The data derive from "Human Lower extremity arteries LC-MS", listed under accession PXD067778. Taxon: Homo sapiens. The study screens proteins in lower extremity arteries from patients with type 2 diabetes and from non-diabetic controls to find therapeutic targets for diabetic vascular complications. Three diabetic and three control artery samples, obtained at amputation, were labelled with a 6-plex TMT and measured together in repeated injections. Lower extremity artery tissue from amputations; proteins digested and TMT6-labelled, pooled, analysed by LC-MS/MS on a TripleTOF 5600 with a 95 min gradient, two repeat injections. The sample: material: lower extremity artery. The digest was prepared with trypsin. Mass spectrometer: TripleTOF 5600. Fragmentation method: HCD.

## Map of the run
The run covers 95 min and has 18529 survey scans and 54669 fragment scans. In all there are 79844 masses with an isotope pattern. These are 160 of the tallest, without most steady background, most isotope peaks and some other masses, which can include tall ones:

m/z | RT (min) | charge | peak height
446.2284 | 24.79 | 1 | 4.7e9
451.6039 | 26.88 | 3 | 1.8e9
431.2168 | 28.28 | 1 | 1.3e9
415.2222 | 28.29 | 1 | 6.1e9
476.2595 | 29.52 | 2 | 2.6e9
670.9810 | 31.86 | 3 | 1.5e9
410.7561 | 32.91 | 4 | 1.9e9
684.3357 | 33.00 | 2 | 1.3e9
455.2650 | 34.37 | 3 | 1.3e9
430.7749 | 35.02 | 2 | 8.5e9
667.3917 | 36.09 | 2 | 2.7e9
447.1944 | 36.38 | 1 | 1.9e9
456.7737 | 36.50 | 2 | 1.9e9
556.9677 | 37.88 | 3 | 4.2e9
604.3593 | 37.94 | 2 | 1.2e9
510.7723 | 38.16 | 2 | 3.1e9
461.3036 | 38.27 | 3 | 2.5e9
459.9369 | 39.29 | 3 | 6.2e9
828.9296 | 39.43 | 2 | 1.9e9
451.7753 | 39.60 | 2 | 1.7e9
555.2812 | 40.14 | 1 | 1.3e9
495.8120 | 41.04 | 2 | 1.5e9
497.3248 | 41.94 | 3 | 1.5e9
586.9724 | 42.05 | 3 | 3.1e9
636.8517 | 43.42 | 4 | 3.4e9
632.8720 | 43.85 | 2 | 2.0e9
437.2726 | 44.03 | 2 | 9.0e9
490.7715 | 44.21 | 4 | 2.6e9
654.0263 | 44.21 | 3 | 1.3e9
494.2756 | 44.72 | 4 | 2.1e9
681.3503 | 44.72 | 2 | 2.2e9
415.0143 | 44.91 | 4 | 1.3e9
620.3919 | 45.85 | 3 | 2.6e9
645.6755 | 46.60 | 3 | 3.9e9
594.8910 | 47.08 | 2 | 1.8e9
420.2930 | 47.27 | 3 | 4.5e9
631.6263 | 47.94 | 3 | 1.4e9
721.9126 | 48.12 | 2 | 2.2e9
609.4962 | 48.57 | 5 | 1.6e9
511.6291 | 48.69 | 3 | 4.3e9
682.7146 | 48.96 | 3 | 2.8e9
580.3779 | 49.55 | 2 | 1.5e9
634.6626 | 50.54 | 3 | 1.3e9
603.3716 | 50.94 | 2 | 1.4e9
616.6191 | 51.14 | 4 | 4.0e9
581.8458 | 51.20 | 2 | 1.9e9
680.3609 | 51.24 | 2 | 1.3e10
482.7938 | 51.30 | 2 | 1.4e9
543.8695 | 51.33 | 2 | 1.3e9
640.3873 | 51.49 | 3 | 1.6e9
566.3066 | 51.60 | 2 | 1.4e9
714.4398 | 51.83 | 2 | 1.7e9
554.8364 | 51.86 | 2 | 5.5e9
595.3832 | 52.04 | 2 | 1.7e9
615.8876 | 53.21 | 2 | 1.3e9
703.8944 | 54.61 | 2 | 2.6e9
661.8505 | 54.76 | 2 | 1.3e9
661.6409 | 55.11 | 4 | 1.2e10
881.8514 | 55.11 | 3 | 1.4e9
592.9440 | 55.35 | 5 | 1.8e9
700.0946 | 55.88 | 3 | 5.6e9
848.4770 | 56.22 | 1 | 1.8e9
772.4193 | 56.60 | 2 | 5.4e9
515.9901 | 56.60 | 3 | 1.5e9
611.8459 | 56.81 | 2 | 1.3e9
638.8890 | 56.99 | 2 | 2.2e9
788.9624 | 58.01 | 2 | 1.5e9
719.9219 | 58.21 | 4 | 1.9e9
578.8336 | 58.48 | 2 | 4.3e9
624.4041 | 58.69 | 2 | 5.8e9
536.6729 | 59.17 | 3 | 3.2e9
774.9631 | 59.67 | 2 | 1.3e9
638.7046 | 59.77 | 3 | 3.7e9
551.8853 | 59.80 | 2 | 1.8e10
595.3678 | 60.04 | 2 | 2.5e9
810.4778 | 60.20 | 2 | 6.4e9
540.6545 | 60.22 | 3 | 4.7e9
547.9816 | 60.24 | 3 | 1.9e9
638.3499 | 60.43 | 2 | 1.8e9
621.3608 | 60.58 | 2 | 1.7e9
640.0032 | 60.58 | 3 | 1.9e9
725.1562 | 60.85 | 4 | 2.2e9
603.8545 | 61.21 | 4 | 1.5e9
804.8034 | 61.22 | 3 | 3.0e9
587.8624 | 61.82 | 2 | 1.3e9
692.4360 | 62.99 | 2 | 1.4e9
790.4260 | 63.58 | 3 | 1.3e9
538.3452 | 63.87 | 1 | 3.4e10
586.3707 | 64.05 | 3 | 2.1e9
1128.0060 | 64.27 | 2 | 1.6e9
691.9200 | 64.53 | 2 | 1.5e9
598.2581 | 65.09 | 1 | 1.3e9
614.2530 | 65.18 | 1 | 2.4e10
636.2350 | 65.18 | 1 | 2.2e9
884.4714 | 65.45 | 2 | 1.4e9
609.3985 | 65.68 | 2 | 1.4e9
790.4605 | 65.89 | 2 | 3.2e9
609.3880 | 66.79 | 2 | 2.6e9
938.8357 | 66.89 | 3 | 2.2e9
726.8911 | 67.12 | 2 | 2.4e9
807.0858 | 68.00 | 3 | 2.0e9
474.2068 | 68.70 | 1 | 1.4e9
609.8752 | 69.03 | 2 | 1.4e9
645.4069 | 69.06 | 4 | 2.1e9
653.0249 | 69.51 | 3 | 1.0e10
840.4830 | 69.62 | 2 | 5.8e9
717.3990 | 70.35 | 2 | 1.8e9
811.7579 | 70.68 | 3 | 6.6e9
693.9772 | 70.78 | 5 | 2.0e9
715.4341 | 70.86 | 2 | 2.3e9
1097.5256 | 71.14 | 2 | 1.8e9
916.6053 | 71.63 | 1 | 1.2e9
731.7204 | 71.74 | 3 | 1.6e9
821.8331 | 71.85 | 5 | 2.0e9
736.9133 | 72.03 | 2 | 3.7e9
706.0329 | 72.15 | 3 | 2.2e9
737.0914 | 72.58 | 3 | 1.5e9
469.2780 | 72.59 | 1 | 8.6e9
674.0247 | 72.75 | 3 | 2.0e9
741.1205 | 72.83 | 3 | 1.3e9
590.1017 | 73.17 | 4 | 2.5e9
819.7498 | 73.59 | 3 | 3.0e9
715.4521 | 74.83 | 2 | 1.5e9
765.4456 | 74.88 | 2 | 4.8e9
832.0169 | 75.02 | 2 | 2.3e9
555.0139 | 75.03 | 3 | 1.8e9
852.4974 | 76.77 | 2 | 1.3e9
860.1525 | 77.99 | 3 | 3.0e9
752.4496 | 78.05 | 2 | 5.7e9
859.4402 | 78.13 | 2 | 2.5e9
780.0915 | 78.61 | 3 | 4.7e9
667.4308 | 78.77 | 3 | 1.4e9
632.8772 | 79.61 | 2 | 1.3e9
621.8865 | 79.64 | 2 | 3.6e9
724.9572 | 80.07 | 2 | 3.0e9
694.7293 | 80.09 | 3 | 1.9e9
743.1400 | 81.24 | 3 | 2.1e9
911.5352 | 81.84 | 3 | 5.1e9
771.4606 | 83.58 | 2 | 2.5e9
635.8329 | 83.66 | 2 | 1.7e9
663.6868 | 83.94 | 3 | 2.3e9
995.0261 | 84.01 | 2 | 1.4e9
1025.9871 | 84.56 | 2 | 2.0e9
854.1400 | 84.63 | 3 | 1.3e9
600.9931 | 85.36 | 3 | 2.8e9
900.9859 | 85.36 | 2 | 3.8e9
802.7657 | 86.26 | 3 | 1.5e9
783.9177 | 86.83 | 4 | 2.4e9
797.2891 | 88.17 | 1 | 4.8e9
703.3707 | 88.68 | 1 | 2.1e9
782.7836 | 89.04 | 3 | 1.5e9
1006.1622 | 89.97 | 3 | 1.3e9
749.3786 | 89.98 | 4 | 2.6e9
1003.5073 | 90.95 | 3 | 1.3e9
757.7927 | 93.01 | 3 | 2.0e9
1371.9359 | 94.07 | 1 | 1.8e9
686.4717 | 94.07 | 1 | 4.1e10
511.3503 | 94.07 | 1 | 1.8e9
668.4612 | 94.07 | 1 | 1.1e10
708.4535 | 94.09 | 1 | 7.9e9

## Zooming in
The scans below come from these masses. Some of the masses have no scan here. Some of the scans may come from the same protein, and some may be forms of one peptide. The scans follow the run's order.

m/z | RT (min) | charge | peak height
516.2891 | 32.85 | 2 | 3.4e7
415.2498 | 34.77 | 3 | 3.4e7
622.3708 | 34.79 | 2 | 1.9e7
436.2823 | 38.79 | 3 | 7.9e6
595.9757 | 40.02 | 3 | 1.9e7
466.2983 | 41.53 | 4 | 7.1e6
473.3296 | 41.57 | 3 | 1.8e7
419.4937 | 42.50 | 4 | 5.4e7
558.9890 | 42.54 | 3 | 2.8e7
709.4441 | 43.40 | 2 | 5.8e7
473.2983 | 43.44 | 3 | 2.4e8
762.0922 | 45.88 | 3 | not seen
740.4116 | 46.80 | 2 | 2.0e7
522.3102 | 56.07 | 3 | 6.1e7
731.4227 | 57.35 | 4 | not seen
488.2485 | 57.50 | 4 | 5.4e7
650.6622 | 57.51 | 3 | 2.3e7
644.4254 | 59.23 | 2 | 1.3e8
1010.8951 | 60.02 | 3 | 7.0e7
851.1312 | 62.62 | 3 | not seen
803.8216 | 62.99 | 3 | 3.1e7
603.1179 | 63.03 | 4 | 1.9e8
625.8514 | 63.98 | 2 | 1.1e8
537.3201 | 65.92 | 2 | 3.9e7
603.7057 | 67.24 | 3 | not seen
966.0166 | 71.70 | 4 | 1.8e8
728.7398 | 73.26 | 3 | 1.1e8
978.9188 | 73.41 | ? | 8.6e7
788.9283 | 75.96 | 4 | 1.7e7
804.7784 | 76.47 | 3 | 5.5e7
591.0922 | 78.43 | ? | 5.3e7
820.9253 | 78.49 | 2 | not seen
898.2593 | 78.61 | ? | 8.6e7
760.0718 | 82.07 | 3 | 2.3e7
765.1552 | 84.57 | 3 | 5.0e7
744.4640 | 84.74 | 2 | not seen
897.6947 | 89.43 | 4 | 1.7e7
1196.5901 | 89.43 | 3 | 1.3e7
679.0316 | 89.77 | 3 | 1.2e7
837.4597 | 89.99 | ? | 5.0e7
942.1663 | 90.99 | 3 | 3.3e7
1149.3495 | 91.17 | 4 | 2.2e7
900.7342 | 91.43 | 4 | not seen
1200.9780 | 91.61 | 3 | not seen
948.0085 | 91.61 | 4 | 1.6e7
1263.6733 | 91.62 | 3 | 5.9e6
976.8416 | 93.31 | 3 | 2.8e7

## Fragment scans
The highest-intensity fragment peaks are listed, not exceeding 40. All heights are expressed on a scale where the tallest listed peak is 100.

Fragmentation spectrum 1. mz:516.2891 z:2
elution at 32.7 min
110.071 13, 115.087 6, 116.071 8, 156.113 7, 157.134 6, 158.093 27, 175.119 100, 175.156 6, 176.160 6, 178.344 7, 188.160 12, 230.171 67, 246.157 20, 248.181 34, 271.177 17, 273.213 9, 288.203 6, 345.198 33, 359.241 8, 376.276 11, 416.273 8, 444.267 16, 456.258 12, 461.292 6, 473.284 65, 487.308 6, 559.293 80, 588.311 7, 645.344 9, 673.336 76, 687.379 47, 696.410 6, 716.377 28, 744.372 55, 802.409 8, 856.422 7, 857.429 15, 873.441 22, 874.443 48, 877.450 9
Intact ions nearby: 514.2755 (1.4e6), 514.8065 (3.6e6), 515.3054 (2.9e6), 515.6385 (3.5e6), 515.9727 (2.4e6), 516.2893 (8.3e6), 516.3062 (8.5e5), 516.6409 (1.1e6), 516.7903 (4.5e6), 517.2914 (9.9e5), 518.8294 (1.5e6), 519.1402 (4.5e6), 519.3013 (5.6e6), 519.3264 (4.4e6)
Proposed sequence: (tmt)-DVDNALR 0.99
Protein: Talin-1 (TLN1, Q9Y490)
Identified fragments:
158.09  y1-NH3
175.12  y1
230.17  tag ion
271.18  y2-NH3
288.20  y2
345.20  b1
359.24  y3
416.27  a2
444.27  b2
456.26  y4-NH3
473.28  y4
559.29  b3
588.31  y5
645.34  a4
673.34  b4
687.38  y6
716.38  a5
744.37  b5

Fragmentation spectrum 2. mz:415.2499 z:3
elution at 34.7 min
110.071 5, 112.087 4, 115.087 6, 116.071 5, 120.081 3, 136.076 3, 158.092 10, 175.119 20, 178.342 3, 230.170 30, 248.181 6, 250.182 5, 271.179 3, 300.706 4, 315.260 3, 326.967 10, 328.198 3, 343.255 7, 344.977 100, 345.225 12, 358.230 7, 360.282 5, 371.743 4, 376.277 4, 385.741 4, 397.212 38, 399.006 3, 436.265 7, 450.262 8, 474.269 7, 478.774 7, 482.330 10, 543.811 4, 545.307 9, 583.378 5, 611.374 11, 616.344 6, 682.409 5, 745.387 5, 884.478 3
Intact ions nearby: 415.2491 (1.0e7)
Proposed sequence: (tmt)-LREAAEGLR 0.99
Protein: Talin-1 (TLN1, Q9Y490) (or a close relative)
Identified fragments:
112.09  imm(R-NH3)
158.09  y1-NH3
175.12  y1
230.17  tag ion
250.18  b2(2+)
271.18  y2-NH3
315.26  a1
328.20  y3-NH3
343.26  b1
345.23  y3
385.74  b5(2+)
450.26  b6(2+)
474.27  y4
478.77  b7(2+)
482.33  b2-NH3
545.31  y5
611.37  b3-NH3
616.34  y6
682.41  b4-NH3
745.39  y7

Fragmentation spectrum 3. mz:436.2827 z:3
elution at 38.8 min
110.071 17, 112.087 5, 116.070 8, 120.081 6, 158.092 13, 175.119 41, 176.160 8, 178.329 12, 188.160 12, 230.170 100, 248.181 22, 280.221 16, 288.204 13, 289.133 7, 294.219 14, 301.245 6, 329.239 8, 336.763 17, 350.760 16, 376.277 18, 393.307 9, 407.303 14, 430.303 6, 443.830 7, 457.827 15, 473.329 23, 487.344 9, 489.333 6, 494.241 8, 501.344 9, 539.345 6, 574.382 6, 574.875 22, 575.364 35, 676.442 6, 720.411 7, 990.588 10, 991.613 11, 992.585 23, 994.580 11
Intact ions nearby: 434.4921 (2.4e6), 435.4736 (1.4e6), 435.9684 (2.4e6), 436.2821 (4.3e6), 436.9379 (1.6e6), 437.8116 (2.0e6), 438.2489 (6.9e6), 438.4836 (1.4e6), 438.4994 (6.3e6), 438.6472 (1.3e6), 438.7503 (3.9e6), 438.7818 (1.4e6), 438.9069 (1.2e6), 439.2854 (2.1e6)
Proposed sequence: (tmt)-K(tmt)LITSMR 0.99
Protein: Talin-1 (TLN1, Q9Y490)
Identified fragments:
112.09  imm(R-NH3)
158.09  y1-NH3
175.12  y1
230.17  tag ion
289.13  y2-NH3
294.22  b1(2+)
350.76  b2(2+)
407.30  b3(2+)
457.83  b4(2+)
494.24  y4
501.34  b5(2+)
720.41  y6

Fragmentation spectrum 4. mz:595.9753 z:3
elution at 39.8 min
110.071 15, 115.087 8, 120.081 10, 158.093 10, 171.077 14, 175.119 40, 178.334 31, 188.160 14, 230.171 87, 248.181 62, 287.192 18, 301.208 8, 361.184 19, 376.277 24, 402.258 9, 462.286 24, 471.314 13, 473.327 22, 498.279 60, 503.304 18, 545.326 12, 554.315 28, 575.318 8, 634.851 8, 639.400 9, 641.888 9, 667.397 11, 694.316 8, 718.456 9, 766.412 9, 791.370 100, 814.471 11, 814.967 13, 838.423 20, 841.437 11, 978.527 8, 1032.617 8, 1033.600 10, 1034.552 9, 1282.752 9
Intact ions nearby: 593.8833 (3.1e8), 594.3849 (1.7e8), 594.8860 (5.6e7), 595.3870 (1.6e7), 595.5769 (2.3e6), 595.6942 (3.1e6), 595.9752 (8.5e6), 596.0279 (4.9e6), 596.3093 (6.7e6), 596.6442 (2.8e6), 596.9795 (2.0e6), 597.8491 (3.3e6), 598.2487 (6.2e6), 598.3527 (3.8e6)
Proposed sequence: (tmt)-GPP(ox)GLRGDPGFEGER 0.70
Protein: Collagen alpha-1(VI) chain (COL6A1, P12109), if the peptide is right
Identified fragments:
120.08  imm(F)
158.09  y1-NH3
175.12  y1
230.17  tag ion
287.19  b1
361.18  y3
498.28  b8(2+)
554.32  b4
575.32  b10(2+)
639.40  a5
667.40  b5
694.32  y6
791.37  y7
978.53  b8-NH3

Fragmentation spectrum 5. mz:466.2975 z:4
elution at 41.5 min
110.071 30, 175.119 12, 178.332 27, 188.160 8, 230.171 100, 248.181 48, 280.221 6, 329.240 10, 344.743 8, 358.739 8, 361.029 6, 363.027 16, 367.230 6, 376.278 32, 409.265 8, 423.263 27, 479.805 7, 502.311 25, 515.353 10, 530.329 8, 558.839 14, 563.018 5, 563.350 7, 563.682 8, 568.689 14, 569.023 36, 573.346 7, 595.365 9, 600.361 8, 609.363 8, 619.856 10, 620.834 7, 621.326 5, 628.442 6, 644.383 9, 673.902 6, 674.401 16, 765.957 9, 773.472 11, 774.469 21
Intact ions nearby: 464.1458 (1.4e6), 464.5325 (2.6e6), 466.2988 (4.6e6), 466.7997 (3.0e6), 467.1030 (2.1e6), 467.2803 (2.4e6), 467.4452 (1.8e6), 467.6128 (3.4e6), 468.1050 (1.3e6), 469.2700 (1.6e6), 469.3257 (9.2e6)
Proposed sequence: (tmt)-K(tmt)EEITGTLRK(tmt) 0.99
Protein: Talin-1 (TLN1, Q9Y490)
Identified fragments:
230.17  tag ion
358.74  b2(2+)
376.28  y1
423.26  b3(2+)
479.81  b4(2+)
515.35  y2-NH3
530.33  b5(2+)
558.84  b6(2+)
600.36  b7-H2O(2+)
609.36  b7(2+)
628.44  y3-NH3

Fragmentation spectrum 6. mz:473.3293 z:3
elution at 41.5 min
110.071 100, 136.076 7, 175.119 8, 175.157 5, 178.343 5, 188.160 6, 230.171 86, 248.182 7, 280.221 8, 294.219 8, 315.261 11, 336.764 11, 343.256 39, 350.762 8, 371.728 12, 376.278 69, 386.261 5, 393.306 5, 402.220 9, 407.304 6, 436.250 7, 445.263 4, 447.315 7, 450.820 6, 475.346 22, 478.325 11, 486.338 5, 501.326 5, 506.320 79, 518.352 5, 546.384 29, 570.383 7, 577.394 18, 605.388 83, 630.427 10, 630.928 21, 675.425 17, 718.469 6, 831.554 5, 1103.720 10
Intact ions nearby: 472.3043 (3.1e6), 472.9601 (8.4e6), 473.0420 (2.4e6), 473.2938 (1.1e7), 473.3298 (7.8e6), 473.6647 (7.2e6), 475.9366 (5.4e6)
Proposed sequence: (tmt)-K(tmt)LLSAAK(tmt) 0.99
Protein: Talin-1 (TLN1, Q9Y490)
Identified fragments:
230.17  tag ion
294.22  b1(2+)
350.76  b2(2+)
376.28  y1
407.30  b3(2+)
447.32  y2
450.82  b4(2+)
486.34  b5(2+)
501.33  y3-NH3
518.35  y3
605.39  y4
718.47  y5
831.55  y6

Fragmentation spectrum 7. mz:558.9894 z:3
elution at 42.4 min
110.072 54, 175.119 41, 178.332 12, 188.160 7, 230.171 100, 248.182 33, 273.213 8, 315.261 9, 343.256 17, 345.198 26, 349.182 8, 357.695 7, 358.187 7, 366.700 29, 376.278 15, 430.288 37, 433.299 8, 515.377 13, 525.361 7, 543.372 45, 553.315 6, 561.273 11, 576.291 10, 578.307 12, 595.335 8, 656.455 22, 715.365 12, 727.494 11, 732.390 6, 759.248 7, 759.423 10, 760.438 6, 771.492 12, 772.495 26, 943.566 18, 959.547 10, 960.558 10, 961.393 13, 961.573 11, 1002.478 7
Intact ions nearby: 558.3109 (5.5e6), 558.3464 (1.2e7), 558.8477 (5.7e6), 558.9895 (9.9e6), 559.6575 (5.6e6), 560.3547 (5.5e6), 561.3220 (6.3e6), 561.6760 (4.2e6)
Proposed sequence: (tmt)-LSIIATDHTYRR 0.99
Protein: Collagen alpha-1(VI) chain (COL6A1, P12109)
Identified fragments:
110.07  imm(H)
175.12  y1
230.17  tag ion
315.26  a1
343.26  b1
357.70  y5-H2O(2+)
358.19  y5-NH3(2+)
366.70  y5(2+)
430.29  b2
515.38  a3
525.36  b3-H2O
543.37  b3
553.32  parent-NH3(3+)
578.31  y4-NH3
595.34  y4
656.46  b4
715.37  y5-NH3
727.49  b5
732.39  y5
943.57  b7
1002.48  y8-NH3

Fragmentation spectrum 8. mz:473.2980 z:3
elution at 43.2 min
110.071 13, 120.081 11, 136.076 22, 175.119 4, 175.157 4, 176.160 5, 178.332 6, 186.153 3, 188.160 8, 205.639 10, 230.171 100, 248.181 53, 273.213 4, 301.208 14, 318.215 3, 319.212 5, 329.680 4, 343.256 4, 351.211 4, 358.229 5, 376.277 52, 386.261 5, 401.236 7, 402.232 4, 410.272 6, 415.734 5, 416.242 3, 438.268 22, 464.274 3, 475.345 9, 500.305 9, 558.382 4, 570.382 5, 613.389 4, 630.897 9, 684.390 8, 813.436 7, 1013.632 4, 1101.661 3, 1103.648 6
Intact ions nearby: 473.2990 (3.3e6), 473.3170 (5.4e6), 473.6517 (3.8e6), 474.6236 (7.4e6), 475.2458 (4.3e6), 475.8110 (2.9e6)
Proposed sequence: (tmt)-LSRDELVK(tmt) 0.99
Protein: Collagen alpha-1(VI) chain (COL6A1, P12109)
Identified fragments:
230.17  tag ion
343.26  b1
351.21  b4(2+)
376.28  y1
415.73  b5(2+)
475.35  y2
684.39  b4-NH3
813.44  b5-NH3

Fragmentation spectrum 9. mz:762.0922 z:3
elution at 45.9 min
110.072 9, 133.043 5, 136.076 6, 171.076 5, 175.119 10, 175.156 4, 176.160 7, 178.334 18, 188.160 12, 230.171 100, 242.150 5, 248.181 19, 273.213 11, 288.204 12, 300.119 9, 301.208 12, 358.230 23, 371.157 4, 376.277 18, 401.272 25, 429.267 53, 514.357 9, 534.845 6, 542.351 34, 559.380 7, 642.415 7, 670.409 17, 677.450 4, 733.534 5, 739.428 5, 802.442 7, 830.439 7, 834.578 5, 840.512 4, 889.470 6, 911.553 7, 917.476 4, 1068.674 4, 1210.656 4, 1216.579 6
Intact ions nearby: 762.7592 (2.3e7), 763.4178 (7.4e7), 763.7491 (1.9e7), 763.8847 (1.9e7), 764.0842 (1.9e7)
Proposed sequence: (tmt)-AGALQC(cam)SPSDAYTK(tmt)K(tmt) 0.99
Protein: Talin-1 (TLN1, Q9Y490)
Identified fragments:
133.04  imm(C(cam))
136.08  imm(Y)
230.17  tag ion
242.15  int LQ
273.21  a1
300.12  int PSD
301.21  b1
358.23  b2
371.16  int PSDA
376.28  y1
401.27  a3
429.27  b3
514.36  a4
534.85  y5(2+)
542.35  b4
642.42  a5
670.41  b5
733.53  y2
802.44  a6
830.44  b6
834.58  y3
917.48  b7
1068.67  y5
1216.58  b10

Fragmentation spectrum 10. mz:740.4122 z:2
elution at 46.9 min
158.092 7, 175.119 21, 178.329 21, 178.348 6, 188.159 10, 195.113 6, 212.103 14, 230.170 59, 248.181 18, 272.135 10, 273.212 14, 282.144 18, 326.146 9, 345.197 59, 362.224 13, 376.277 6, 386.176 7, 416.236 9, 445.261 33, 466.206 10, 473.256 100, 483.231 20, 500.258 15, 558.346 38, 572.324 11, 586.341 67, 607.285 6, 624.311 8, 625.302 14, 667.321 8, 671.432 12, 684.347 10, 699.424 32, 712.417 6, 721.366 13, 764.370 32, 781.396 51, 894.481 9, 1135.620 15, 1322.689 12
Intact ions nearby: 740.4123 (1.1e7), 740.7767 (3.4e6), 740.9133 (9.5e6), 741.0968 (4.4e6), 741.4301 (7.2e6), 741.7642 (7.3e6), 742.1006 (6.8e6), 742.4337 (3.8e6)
Proposed sequence: (tmt)-DQLLPPSPNNR 0.99
Protein: Collagen alpha-1(VI) chain (COL6A1, P12109)
Identified fragments:
158.09  y1-NH3
175.12  y1
195.11  int PP
212.10  int PN
230.17  tag ion
272.14  y2-NH3
282.14  int PPS
326.15  int PNN
345.20  b1
386.18  y3-NH3
445.26  a2
473.26  b2
483.23  y4-NH3
500.26  y4
558.35  a3
586.34  b3
607.29  int PPSPNN
667.32  y6-NH3
671.43  a4
684.35  y6
699.42  b4
764.37  y7-NH3
781.40  y7
894.48  y8
1135.62  y10

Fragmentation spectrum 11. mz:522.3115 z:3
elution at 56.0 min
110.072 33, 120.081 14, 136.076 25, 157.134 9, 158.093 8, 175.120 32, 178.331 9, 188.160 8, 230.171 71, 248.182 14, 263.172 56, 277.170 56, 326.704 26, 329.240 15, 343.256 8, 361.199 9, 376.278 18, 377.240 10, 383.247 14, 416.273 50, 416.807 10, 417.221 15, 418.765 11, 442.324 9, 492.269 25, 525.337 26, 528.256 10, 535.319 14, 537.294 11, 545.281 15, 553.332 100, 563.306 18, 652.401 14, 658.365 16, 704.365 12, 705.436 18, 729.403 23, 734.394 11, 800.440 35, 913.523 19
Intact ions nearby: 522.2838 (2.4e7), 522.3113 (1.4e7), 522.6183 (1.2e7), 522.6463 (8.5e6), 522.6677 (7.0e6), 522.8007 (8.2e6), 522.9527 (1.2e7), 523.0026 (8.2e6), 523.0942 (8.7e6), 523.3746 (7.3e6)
Proposed sequence: (tmt)-VSHVLAALQAGNR 0.99
Protein: Talin-1 (TLN1, Q9Y490)
Identified fragments:
110.07  imm(H)
158.09  y1-NH3
175.12  y1
230.17  tag ion
277.17  b3(2+)
326.70  b4(2+)
329.24  b1
383.25  b5(2+)
416.27  b2
417.22  y4
418.77  b6(2+)
525.34  a3
528.26  y5-NH3
535.32  b3-H2O
545.28  y5
553.33  b3
652.40  b4
658.37  y6
729.40  y7
800.44  y8
913.52  y9

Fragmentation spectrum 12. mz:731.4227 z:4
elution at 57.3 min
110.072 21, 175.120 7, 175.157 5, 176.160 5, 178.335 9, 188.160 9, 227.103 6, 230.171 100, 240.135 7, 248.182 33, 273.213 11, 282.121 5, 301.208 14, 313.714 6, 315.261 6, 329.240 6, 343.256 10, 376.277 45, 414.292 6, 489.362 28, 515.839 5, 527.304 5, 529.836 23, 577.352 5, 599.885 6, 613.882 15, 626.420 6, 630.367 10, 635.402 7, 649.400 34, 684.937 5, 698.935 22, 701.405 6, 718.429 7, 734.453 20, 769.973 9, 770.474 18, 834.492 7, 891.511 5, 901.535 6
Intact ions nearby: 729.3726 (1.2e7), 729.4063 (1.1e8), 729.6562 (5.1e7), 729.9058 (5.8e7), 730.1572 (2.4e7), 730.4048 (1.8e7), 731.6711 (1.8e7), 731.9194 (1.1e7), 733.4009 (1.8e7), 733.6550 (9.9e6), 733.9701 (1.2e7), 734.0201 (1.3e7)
Proposed sequence: (tmt)-LASEAK(tmt)PAAVAAENEEIGSHIK(tmt) 0.99
Protein: Talin-1 (TLN1, Q9Y490)
Identified fragments:
110.07  imm(H)
230.17  tag ion
240.14  int PAA
282.12  int GSH
313.71  y3(2+)
315.26  a1
343.26  b1
376.28  y1
414.29  b2
489.36  y2
529.84  b6(2+)
613.88  b8(2+)
626.42  y3
630.37  b4
649.40  b9(2+)
698.94  b10(2+)
701.41  b5
734.45  b11(2+)
769.97  b12(2+)
770.47  y5
834.49  b13(2+)
891.51  b14(2+)

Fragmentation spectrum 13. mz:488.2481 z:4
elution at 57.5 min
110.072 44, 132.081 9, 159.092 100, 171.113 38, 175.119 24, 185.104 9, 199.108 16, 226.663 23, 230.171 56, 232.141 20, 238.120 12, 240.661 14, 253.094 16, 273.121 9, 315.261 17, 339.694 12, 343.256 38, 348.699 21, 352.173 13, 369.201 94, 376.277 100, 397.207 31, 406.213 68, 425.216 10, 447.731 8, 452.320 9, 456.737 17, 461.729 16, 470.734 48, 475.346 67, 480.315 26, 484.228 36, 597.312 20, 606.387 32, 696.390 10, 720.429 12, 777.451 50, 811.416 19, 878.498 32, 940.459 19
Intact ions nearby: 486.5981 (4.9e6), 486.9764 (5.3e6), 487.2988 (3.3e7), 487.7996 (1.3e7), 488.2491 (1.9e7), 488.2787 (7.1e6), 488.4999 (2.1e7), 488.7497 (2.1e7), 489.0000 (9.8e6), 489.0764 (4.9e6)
Proposed sequence: (tmt)-LHTDDELNWLDHGR 0.99
Protein: Talin-1 (TLN1, Q9Y490)
Identified fragments:
110.07  imm(H)
159.09  imm(W)
175.12  y1
185.10  y3(2+)
230.17  tag ion
232.14  y2
240.66  b2(2+)
253.09  int DH
315.26  a1
339.69  b4-H2O(2+)
343.26  b1
348.70  b4(2+)
352.17  y3-NH3
369.20  y3
397.21  b5-H2O(2+)
406.21  b5(2+)
452.32  a2
461.73  b6-H2O(2+)
470.73  b6(2+)
480.32  b2
484.23  y4
597.31  y5
696.39  b4
811.42  b5
940.46  b6

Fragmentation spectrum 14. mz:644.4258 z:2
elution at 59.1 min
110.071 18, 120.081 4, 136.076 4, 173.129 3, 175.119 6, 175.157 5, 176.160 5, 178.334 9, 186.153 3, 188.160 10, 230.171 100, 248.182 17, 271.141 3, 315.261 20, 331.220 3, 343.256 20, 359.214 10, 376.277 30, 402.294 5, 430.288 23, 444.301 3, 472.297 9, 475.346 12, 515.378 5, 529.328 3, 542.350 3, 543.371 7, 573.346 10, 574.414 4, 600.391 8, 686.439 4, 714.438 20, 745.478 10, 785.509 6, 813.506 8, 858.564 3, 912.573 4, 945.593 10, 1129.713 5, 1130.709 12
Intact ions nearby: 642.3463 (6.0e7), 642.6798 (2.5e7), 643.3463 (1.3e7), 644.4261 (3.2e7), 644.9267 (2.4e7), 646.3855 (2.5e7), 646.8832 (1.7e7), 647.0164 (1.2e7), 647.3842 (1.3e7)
Proposed sequence: (tmt)-ISIGNVVK(tmt) 0.99
Protein: Talin-1 (TLN1, Q9Y490)
Identified fragments:
230.17  tag ion
271.14  int GNV
315.26  a1
343.26  b1
376.28  y1
402.29  a2
430.29  b2
475.35  y2
515.38  a3
543.37  b3
574.41  y3
600.39  b4
686.44  a5
714.44  b5
745.48  y5
785.51  a6
813.51  b6
858.56  y6
912.57  b7
945.59  y7

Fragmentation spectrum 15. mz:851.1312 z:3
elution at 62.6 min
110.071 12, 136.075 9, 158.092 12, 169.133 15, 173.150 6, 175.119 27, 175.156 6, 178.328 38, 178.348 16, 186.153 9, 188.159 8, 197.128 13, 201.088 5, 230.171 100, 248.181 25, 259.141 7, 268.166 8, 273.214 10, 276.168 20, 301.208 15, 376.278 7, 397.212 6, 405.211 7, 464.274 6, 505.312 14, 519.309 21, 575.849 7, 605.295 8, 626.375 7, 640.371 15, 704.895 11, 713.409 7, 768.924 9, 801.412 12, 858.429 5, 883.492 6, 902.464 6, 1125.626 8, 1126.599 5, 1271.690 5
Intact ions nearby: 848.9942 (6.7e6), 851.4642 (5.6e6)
Proposed sequence: (tmt)-AYK(tmt)SELEEQLTPVAEETR 0.99
Protein: Apolipoprotein E (APOE, P02649)
Identified fragments:
136.08  imm(Y)
158.09  y1-NH3
175.12  y1
230.17  tag ion
259.14  y2-NH3
268.17  int PVA
273.21  a1
276.17  y2
301.21  b1
397.21  int PVAE
405.21  y3
464.27  b2
519.31  b5(2+)
575.85  b6(2+)
605.30  y5
640.37  b7(2+)
704.90  b8(2+)
768.92  b9(2+)
801.41  y7
902.46  y8

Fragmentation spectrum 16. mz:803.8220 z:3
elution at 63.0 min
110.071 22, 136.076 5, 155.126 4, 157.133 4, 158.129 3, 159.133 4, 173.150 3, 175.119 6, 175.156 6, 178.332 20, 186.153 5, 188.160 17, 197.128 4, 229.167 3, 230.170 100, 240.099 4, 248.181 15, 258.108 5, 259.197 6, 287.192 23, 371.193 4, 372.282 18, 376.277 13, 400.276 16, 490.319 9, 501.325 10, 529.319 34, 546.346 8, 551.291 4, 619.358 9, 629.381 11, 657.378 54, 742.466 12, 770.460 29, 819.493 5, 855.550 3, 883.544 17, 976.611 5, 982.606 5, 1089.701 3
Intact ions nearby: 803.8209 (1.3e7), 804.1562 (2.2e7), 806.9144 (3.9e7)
Proposed sequence: (tmt)-GLEQLLVGGSHLK(tmt)ENK(tmt) 0.99
Protein: Collagen alpha-1(VI) chain (COL6A1, P12109)
Identified fragments:
110.07  imm(H)
230.17  tag ion
240.10  int EQ-H2O
258.11  int EQ
259.20  a1
287.19  b1
371.19  int LEQ
372.28  a2
376.28  y1
400.28  b2
490.32  y2
501.33  a3
529.32  b3
619.36  y3
629.38  a4
657.38  b4
742.47  a5
770.46  b5
855.55  a6
883.54  b6
976.61  y4
982.61  b7
1089.70  y5

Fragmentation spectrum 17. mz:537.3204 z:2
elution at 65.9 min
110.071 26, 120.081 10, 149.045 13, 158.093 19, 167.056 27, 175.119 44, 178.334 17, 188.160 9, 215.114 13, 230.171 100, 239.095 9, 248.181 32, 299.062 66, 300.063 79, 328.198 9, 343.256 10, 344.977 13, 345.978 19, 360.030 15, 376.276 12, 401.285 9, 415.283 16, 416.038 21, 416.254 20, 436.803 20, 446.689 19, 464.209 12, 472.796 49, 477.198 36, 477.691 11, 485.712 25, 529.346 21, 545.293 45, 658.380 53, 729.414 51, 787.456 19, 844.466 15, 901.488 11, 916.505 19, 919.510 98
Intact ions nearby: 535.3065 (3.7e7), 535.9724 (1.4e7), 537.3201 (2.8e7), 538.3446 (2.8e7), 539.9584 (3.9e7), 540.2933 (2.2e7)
Proposed sequence: (tmt)-WELALGR 0.98
Protein: Apolipoprotein E (APOE, P02649)
Identified fragments:
158.09  y1-NH3
175.12  y1
215.11  y2-NH3
230.17  tag ion
328.20  y3-NH3
416.25  b1
529.35  y5
545.29  b2
658.38  b3
729.41  b4

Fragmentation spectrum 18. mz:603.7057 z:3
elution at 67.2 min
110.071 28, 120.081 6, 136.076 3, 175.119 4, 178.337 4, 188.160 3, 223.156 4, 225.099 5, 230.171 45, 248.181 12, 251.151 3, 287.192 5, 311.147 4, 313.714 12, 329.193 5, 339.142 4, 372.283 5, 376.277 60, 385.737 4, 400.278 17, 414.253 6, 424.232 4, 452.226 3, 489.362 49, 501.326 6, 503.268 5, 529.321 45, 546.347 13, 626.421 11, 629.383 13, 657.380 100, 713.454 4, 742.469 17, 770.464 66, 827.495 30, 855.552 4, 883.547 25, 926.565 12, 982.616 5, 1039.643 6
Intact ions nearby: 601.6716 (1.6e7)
Compared with scan 16, the neutral mass is about 600.35 Da lighter. The peaks in common include that scan's b1, b2, b3, b4, b5, b6, b7 and y1. Moved by the same mass: that scan's y5 to 489.36 (y2 here).
Proposed sequence: (tmt)-GLEQLLVGGSHLK(tmt) 0.99
Protein: Collagen alpha-1(VI) chain (COL6A1, P12109)
Identified fragments:
110.07  imm(H)
223.16  int HL-CO
225.10  int SH
230.17  tag ion
251.15  int HL
287.19  b1
313.71  y3(2+)
339.14  int GGSH
372.28  a2
376.28  y1
385.74  y5(2+)
400.28  b2
414.25  y6(2+)
489.36  y2
501.33  a3
529.32  b3
626.42  y3
629.38  a4
657.38  b4
713.45  y4
742.47  a5
770.46  b5
827.50  y6
855.55  a6
883.55  b6
926.57  y7
982.62  b7
1039.64  b8

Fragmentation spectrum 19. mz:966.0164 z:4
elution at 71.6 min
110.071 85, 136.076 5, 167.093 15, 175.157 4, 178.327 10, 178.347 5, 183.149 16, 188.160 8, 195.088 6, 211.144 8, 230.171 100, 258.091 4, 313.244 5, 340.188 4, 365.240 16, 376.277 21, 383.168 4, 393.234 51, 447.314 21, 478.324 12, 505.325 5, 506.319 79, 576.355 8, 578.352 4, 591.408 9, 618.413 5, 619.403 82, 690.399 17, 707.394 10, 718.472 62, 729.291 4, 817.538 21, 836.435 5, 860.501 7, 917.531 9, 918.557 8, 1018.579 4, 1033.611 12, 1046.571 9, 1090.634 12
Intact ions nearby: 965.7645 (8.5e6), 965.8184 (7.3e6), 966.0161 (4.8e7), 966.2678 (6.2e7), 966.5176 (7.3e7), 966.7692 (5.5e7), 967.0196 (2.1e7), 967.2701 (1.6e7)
Proposed sequence: (tmt)-YLIVVTDGHPLEGYK(tmt)EPC(cam)GGLEDAVNEAK(tmt) 0.90
Protein: Collagen alpha-1(VI) chain (COL6A1, P12109)
Identified fragments:
110.07  imm(H)
136.08  imm(Y)
167.09  int GH-CO
183.15  int PL-CO
195.09  int GH
211.14  int PL
230.17  tag ion
258.09  int PC(cam)
340.19  int PLE
365.24  a1
376.28  y1
393.23  b1
447.31  y2
478.32  a2
506.32  b2
576.36  y3
578.35  int GYK(tmt)
591.41  a3
619.40  b3
690.40  y4
707.39  int EGYK(tmt)
718.47  b4
817.54  b5
860.50  y6
917.53  int PLEGYK(tmt)
1033.61  b7
1090.63  b8

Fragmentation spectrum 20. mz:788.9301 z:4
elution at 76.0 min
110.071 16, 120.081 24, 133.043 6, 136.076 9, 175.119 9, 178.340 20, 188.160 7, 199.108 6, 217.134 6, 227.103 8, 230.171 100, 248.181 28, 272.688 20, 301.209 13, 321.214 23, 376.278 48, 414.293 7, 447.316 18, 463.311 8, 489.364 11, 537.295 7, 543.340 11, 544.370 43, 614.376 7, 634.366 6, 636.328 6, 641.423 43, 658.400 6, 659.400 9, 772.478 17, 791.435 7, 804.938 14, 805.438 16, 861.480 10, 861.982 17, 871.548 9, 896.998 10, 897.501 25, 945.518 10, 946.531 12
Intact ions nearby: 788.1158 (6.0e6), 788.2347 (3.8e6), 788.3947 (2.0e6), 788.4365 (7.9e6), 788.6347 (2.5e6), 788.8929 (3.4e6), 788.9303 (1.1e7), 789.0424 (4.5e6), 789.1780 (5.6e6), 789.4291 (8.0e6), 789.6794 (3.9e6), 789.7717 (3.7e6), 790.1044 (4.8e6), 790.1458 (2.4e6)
Proposed sequence: (tmt)-ALEATTEHIRQELAVFC(cam)SPEPPAK(tmt) 0.99
Protein: Talin-1 (TLN1, Q9Y490)
Identified fragments:
110.07  imm(H)
120.08  imm(F)
133.04  imm(C(cam))
199.11  int PE-CO
227.10  int PE
230.17  tag ion
272.69  y3(2+)
301.21  b1
321.21  y4(2+)
376.28  y1
414.29  b2
447.32  y2
543.34  b3
544.37  y3
614.38  b4
641.42  y4
804.94  b12(2+)
805.44  b12(2+) M+1
861.48  b13(2+)
861.98  b13(2+) M+1
897.00  b14(2+)
945.52  b7
946.53  b15(2+)

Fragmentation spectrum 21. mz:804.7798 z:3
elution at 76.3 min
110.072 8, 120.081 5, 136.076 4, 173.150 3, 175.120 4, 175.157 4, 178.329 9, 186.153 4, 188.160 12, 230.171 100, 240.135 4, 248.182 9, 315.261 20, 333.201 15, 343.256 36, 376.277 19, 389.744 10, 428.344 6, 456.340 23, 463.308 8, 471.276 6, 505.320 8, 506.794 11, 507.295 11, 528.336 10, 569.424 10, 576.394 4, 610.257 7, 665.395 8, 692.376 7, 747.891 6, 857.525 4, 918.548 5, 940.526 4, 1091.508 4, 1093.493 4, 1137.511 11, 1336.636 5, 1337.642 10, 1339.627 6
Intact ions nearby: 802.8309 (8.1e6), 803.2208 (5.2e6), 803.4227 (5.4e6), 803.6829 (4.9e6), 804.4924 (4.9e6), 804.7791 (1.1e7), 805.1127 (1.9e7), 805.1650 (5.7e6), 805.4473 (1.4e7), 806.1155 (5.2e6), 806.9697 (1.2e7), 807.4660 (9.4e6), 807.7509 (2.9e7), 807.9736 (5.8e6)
Proposed sequence: (tmt)-LLLFSDGNSQGATPAAIEK(tmt) + a sodium ion in place of a proton (+21.982 Da) (site open) 0.40
Protein: Collagen alpha-1(VI) chain (COL6A1, P12109), if the peptide is right
Identified fragments:
120.08  imm(F)
230.17  tag ion
240.14  int PAA
315.26  a1
343.26  b1
376.28  y1
428.34  a2
456.34  b2
471.28  y7-NH3(2+)
505.32  y2
506.79  y8-NH3(2+)
507.30  y8-NH3(2+) M+1
569.42  b3
857.53  y6
940.53  b6

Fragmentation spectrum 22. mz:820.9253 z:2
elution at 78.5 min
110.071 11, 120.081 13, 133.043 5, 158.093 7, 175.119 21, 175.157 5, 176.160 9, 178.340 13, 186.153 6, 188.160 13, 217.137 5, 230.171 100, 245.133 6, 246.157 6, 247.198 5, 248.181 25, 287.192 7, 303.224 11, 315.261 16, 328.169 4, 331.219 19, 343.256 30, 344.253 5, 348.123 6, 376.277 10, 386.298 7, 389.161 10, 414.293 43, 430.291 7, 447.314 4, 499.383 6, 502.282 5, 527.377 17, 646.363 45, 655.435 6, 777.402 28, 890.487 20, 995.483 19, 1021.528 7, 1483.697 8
Proposed sequence: (tmt)-TVTDMLMTIC(cam)AR 0.99
Protein: Talin-1 (TLN1, Q9Y490)
Identified fragments:
133.04  imm(C(cam))
158.09  y1-NH3
175.12  y1
230.17  tag ion
246.16  y2
303.22  a1
331.22  b1
348.12  int TDM
389.16  y3-NH3
430.29  b2
646.36  b4
777.40  b5
890.49  b6
995.48  y8
1021.53  b7

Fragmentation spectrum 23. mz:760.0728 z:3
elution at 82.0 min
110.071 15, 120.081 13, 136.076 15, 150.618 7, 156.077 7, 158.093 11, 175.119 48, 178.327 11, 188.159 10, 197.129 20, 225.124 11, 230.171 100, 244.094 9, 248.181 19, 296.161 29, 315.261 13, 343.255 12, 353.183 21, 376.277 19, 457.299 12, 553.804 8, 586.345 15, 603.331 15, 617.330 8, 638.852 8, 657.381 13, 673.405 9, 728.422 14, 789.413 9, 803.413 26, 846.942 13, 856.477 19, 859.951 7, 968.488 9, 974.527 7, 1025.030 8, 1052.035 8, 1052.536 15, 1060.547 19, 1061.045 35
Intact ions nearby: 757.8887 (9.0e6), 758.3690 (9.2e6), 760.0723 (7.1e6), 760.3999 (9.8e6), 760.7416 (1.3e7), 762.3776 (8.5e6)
Proposed sequence: no reliable match

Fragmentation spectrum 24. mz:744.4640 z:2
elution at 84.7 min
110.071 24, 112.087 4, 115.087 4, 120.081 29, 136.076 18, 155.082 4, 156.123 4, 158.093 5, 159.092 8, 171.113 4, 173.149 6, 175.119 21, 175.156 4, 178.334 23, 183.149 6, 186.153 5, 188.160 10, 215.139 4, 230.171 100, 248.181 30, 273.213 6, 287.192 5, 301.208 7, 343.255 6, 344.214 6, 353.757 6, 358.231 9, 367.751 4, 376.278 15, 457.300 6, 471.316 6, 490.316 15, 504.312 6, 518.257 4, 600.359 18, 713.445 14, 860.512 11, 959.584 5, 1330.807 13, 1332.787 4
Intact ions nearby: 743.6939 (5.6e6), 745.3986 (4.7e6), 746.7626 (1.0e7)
Proposed sequence: (tmt)-AGIEIFVVVVGR 0.99
Protein: Collagen alpha-1(VI) chain (COL6A1, P12109)
Identified fragments:
112.09  imm(R-NH3)
120.08  imm(F)
158.09  y1-NH3
175.12  y1
230.17  tag ion
273.21  a1
301.21  b1
358.23  b2
471.32  b3
600.36  b4
713.45  b5
860.51  b6
959.58  b7

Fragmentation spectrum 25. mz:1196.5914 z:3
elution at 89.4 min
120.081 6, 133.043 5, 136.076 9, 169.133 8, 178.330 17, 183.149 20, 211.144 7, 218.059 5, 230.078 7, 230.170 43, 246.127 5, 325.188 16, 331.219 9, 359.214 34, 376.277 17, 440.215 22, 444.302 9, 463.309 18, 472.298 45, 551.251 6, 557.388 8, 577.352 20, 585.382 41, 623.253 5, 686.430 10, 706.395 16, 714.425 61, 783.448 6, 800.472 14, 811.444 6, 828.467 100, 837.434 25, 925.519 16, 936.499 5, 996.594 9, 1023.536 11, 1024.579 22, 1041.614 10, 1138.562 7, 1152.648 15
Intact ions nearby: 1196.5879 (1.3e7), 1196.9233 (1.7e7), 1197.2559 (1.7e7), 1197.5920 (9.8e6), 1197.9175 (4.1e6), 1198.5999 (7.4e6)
Proposed sequence: (tmt)-ELLENPVQPINDMSYFGC(cam)LDSVMENSK(tmt) 0.99
Protein: Talin-1 (TLN1, Q9Y490)
Identified fragments:
120.08  imm(F)
133.04  imm(C(cam))
136.08  imm(Y)
183.15  int PI-CO
211.14  int PI
218.06  int GC(cam)
230.08  int ND
230.17  tag ion
325.19  int PVQ
331.22  a1
359.21  b1
376.28  y1
440.22  int ENPV
444.30  a2
463.31  y2
472.30  b2
557.39  a3
577.35  y3
585.38  b3
686.43  a4
706.40  y4
714.43  b4
800.47  a5
811.44  b5-NH3
828.47  b5
837.43  y5
925.52  b6
936.50  y6
1023.54  y7
1138.56  y8
1152.65  b8

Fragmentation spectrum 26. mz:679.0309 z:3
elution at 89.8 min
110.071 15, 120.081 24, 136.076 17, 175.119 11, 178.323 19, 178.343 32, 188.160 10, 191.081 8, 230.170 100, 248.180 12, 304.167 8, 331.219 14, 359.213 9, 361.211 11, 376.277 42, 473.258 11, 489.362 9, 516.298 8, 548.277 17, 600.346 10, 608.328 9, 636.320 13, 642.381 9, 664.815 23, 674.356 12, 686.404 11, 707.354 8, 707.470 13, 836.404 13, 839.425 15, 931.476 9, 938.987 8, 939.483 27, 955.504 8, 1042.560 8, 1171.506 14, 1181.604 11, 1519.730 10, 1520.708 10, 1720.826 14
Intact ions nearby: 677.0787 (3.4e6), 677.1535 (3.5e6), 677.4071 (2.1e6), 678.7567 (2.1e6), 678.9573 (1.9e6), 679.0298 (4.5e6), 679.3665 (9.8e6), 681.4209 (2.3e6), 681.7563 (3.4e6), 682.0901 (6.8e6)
Proposed sequence: (tmt)-ENYAELLEDAFLK(tmt), carrying a sodium ion in place of a proton (+21.982 Da) at an undetermined site 0.90
Protein: Collagen alpha-1(VI) chain (COL6A1, P12109)
Identified fragments:
120.08  imm(F)
136.08  imm(Y)
230.17  tag ion
331.22  a1
359.21  b1
376.28  y1
473.26  b2
489.36  y2
600.35  y8(2+)
608.33  a3
636.32  b3
707.35  b4
707.47  y4
836.40  b5
931.48  b6-H2O
955.50  y6-H2O

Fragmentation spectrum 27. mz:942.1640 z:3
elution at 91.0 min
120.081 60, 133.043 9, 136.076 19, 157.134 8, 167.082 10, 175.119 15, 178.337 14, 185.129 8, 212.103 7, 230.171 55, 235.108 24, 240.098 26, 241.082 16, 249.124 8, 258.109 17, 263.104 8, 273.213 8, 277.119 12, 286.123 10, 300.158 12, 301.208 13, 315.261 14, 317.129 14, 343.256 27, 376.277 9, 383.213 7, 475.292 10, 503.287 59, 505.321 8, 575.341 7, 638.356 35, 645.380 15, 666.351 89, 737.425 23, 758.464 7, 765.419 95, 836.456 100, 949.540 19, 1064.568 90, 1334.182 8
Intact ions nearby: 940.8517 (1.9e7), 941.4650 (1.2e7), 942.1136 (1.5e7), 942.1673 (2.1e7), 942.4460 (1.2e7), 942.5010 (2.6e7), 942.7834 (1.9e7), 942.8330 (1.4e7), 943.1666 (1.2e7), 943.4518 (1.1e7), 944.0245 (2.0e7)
Proposed sequence: (tmt)-AVSTGLPHMIQELQNHIHDEGLR 0.60
Protein: Cullin-2 (CUL2, Q13617), if the peptide is right
Identified fragments:
175.12  y1
230.17  tag ion
273.21  a1
301.21  b1
645.38  b5
666.35  y11(2+)
758.46  b6

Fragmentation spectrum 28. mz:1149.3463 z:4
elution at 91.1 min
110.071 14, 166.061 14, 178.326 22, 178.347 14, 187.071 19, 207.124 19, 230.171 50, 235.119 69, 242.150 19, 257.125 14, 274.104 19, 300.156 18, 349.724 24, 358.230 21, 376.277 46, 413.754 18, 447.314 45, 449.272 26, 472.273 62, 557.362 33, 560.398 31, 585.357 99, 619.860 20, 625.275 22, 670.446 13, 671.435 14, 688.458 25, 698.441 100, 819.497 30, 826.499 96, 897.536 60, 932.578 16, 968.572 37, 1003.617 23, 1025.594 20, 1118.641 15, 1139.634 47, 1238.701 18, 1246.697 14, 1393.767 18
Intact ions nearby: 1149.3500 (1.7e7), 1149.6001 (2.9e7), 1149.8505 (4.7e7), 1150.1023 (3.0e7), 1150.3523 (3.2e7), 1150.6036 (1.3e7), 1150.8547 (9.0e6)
Proposed sequence: (tmt)-QNLLQAAGNVGQASGELLQQIGESDTDPHFQDALMQLAK(tmt) 0.99
Protein: Talin-1 (TLN1, Q9Y490)
Identified fragments:
110.07  imm(H)
187.07  int GE
207.12  int PH-CO
230.17  tag ion
235.12  int PH
242.15  int LQ
257.13  int QQ
274.10  int SGE
300.16  int GEL
358.23  b1
376.28  y1
447.31  y2
472.27  b2
557.36  a3
560.40  y3
585.36  b3
625.28  int PHFQD
670.45  y4-H2O
671.44  y4-NH3
688.46  y4
698.44  b4
819.50  y5
826.50  b5
897.54  b6
932.58  y6
968.57  b7
1003.62  y7
1025.59  b8
1118.64  y8
1139.63  b9
1238.70  b10
1246.70  y9
1393.77  y10

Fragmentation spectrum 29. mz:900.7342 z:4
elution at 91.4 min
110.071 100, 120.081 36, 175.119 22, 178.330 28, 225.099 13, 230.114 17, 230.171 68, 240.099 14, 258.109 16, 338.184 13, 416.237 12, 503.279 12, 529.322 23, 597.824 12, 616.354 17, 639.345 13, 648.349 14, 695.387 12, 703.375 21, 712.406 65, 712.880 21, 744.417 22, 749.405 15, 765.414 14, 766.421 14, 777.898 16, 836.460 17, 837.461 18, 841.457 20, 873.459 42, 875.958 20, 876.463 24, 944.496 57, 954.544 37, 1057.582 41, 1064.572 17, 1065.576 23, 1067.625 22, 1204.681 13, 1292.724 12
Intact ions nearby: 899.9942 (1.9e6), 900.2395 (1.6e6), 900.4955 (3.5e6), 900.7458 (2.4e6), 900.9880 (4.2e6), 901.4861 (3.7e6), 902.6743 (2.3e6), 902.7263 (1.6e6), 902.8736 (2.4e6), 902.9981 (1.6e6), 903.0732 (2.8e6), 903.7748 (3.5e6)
Proposed sequence: (tmt)-EGISQEALHTQMLTAVQEISHLIEPLANAAR 0.99
Protein: Talin-1 (TLN1, Q9Y490)
Identified fragments:
110.07  imm(H)
175.12  y1
225.10  int SH
230.11  int TQ
230.17  tag ion
240.10  int QE-H2O
258.11  int QE
338.18  int ISH
416.24  b2
529.32  b3
597.82  b9(2+)
616.35  b4
639.35  b10-H2O(2+)
648.35  b10(2+)
695.39  y7-NH3
703.38  b11-H2O(2+)
744.42  b5
777.90  b12(2+)
841.46  y8
873.46  b6
875.96  b14-H2O(2+)
876.46  b14-H2O(2+) M+1
944.50  b7
954.54  y9
1057.58  b8
1067.63  y10
1204.68  y11

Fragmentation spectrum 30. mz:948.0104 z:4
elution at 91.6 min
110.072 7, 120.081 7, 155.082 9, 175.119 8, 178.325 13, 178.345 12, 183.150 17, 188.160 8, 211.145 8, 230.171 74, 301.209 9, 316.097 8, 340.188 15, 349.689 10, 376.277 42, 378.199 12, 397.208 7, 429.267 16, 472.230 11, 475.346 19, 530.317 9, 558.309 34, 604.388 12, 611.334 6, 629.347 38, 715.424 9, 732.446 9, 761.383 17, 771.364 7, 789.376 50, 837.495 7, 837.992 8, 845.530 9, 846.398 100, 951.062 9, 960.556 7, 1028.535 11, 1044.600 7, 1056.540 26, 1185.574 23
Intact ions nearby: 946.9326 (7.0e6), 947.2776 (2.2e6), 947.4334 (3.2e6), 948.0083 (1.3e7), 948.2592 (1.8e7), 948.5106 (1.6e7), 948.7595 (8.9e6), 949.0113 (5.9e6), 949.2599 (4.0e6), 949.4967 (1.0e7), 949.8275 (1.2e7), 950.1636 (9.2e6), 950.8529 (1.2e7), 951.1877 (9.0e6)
Proposed sequence: (tmt)-AQEAC(cam)GPLEMDSALSVVQNLEK(tmt)DLQEVK(tmt) 0.99
Protein: Talin-1 (TLN1, Q9Y490)
Identified fragments:
155.08  int GP
183.15  int PL-CO
211.15  int PL
230.17  tag ion
301.21  b1
340.19  int PLE
376.28  y1
397.21  int GPLE
429.27  b2
475.35  y2
530.32  a3
558.31  b3
604.39  y3
611.33  b4-H2O
629.35  b4
715.42  y4-NH3
732.45  y4
761.38  a5
771.36  b5-H2O
789.38  b5
837.50  y10(2+)
837.99  y10(2+) M+1
845.53  y5
846.40  b6
951.06  y12(2+)
960.56  y6
1028.54  a8
1056.54  b8
1185.57  b9

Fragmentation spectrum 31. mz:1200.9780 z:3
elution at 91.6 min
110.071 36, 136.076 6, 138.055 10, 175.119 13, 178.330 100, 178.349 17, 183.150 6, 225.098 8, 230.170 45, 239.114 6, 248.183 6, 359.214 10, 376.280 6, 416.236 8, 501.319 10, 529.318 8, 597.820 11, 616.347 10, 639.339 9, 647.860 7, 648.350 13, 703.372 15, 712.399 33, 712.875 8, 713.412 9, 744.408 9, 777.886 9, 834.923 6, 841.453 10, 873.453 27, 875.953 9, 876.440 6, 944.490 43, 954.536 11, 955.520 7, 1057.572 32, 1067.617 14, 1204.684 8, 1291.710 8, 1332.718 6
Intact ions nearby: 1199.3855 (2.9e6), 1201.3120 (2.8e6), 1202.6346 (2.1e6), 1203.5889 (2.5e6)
Proposed sequence: (tmt)-EGISQEALHTQMLTAVQEISHLIEPLANAAR selected as M+1 0.98
Protein: Talin-1 (TLN1, Q9Y490)
Identified fragments:
110.07  imm(H)
175.12  y1
225.10  int SH
230.17  tag ion
239.11  int HT
359.21  b1
416.24  b2
501.32  a3
529.32  b3
597.82  b9(2+)
616.35  b4
639.34  b10-H2O(2+)
648.35  b10(2+)
703.37  b11-H2O(2+)
744.41  b5
777.89  b12(2+)
841.45  y8
873.45  b6
875.95  b14-H2O(2+)
876.44  b14-NH3(2+)
944.49  b7
954.54  y9
1057.57  b8
1067.62  y10
1204.68  y11
1291.71  y12

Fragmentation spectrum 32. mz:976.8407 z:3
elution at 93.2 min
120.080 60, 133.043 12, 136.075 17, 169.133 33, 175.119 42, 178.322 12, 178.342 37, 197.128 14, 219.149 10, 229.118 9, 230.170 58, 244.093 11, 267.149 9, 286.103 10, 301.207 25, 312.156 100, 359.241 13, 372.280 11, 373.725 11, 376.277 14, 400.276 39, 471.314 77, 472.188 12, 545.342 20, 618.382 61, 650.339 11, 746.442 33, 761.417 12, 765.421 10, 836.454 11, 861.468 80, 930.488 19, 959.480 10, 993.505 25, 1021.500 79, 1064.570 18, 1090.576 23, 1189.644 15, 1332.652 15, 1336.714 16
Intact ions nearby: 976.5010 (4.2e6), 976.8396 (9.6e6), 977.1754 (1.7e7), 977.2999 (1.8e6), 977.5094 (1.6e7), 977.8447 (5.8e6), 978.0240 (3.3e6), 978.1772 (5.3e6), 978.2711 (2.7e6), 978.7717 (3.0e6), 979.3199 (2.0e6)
Proposed sequence: (tmt)-AVAFQDC(cam)PVDLFFVLDTSESVALR 0.99
Protein: Collagen alpha-1(VI) chain (COL6A1, P12109)
Identified fragments:
120.08  imm(F)
133.04  imm(C(cam))
169.13  int PV-CO
175.12  y1
197.13  int PV
229.12  int DL
230.17  tag ion
244.09  int QD
301.21  b1
312.16  int PVD
359.24  y3
372.28  a2
400.28  b2
471.31  b3
472.19  int DC(cam)PV
545.34  y5
618.38  b4
746.44  b5
761.42  y7
861.47  b6
959.48  y9-H2O
993.51  a7
1021.50  b7
1090.58  y10
1189.64  y11
1332.65  b10
1336.71  y12

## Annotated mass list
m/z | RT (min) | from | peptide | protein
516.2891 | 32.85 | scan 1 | (tmt)-DVDNALR | TLN1
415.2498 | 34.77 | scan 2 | (tmt)-LREAAEGLR | TLN1 (or a close relative)
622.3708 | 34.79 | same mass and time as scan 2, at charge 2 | (tmt)-LREAAEGLR | TLN1 (or a close relative)
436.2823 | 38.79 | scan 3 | (tmt)-K(tmt)LITSMR | TLN1
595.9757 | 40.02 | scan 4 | (tmt)-GPP(ox)GLRGDPGFEGER (uncertain) | COL6A1, if the peptide is right
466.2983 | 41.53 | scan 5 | (tmt)-K(tmt)EEITGTLRK(tmt) | TLN1
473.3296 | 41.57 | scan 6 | (tmt)-K(tmt)LLSAAK(tmt) | TLN1
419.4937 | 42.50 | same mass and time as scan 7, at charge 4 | (tmt)-LSIIATDHTYRR | COL6A1
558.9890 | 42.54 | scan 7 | (tmt)-LSIIATDHTYRR | COL6A1
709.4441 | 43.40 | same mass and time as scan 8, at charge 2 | (tmt)-LSRDELVK(tmt) | COL6A1
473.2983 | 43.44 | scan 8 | (tmt)-LSRDELVK(tmt) | COL6A1
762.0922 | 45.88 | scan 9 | (tmt)-AGALQC(cam)SPSDAYTK(tmt)K(tmt) | TLN1
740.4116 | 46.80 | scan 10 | (tmt)-DQLLPPSPNNR | COL6A1
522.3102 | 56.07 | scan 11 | (tmt)-VSHVLAALQAGNR | TLN1
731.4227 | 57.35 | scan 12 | (tmt)-LASEAK(tmt)PAAVAAENEEIGSHIK(tmt) | TLN1
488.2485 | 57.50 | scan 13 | (tmt)-LHTDDELNWLDHGR | TLN1
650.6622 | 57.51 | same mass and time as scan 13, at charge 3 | (tmt)-LHTDDELNWLDHGR | TLN1
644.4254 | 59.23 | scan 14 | (tmt)-ISIGNVVK(tmt) | TLN1
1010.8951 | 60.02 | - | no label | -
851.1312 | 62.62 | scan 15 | (tmt)-AYK(tmt)SELEEQLTPVAEETR | APOE
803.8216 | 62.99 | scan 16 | (tmt)-GLEQLLVGGSHLK(tmt)ENK(tmt) | COL6A1
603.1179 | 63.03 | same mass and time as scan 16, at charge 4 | (tmt)-GLEQLLVGGSHLK(tmt)ENK(tmt) | COL6A1
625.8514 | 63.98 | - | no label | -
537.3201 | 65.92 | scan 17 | (tmt)-WELALGR | APOE
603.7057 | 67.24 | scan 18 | (tmt)-GLEQLLVGGSHLK(tmt) | COL6A1
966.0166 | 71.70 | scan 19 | (tmt)-YLIVVTDGHPLEGYK(tmt)EPC(cam)GGLEDAVNEAK(tmt) | COL6A1
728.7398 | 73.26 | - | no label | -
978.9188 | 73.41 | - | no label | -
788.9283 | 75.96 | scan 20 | (tmt)-ALEATTEHIRQELAVFC(cam)SPEPPAK(tmt) | TLN1
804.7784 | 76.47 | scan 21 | (tmt)-LLLFSDGNSQGATPAAIEK(tmt) and a sodium ion in place of a proton (+21.982 Da), position not fixed by the fragments (only a guess) | COL6A1, if the peptide is right
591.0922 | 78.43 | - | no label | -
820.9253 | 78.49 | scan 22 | (tmt)-TVTDMLMTIC(cam)AR | TLN1
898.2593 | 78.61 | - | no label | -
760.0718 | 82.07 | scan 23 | no label | -
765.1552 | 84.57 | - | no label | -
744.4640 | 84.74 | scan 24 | (tmt)-AGIEIFVVVVGR | COL6A1
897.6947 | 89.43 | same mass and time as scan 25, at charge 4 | (tmt)-ELLENPVQPINDMSYFGC(cam)LDSVMENSK(tmt) | TLN1
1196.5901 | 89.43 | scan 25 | (tmt)-ELLENPVQPINDMSYFGC(cam)LDSVMENSK(tmt) | TLN1
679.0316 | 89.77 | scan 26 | (tmt)-ENYAELLEDAFLK(tmt) plus a sodium ion in place of a proton (+21.982 Da), site not determined | COL6A1
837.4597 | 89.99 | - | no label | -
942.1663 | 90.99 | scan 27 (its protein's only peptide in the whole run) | (tmt)-AVSTGLPHMIQELQNHIHDEGLR (uncertain) | CUL2, if the peptide is right (rests on one peptide)
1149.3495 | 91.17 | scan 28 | (tmt)-QNLLQAAGNVGQASGELLQQIGESDTDPHFQDALMQLAK(tmt) | TLN1
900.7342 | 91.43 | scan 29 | (tmt)-EGISQEALHTQMLTAVQEISHLIEPLANAAR | TLN1
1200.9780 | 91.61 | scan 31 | (tmt)-EGISQEALHTQMLTAVQEISHLIEPLANAAR selected as M+1 | TLN1
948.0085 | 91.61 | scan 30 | (tmt)-AQEAC(cam)GPLEMDSALSVVQNLEK(tmt)DLQEVK(tmt) | TLN1
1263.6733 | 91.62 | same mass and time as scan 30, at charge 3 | (tmt)-AQEAC(cam)GPLEMDSALSVVQNLEK(tmt)DLQEVK(tmt) | TLN1
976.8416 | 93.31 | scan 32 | (tmt)-AVAFQDC(cam)PVDLFFVLDTSESVALR | COL6A1

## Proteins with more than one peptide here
- Scans 1, 2, 3, 5, 6, 9, 11, 12, 13, 14, 20, 22, 25, 28, 29, 30 and 31: 16 peptides of Talin-1 (TLN1, Q9Y490). These scans cover residues 8-15, 107-118, 138-147, 165-178, 635-673, 855-861, 890-898, 1041-1068, 1208-1214, 1375-1401, 1646-1652, 1691-1721, 1896-1917, 1934-1948, 1961-1973 and 2145-2168 of its 2541 residues. 1 of the peptides could also come from a close relative.
- Scans 7, 8, 10, 16, 18, 19, 24, 26 and 32: 9 peptides of Collagen alpha-1(VI) chain (COL6A1, P12109). These scans cover residues 28-51, 136-180, 200-211, 645-652, 712-722, 791-803 and 965-976 of its 1028 residues. Scans 4 and 21 may belong here too.
- Scans 15 and 17: 2 peptides of Apolipoprotein E (APOE, P02649). These scans cover residues 44-50 and 91-108 of its 317 residues.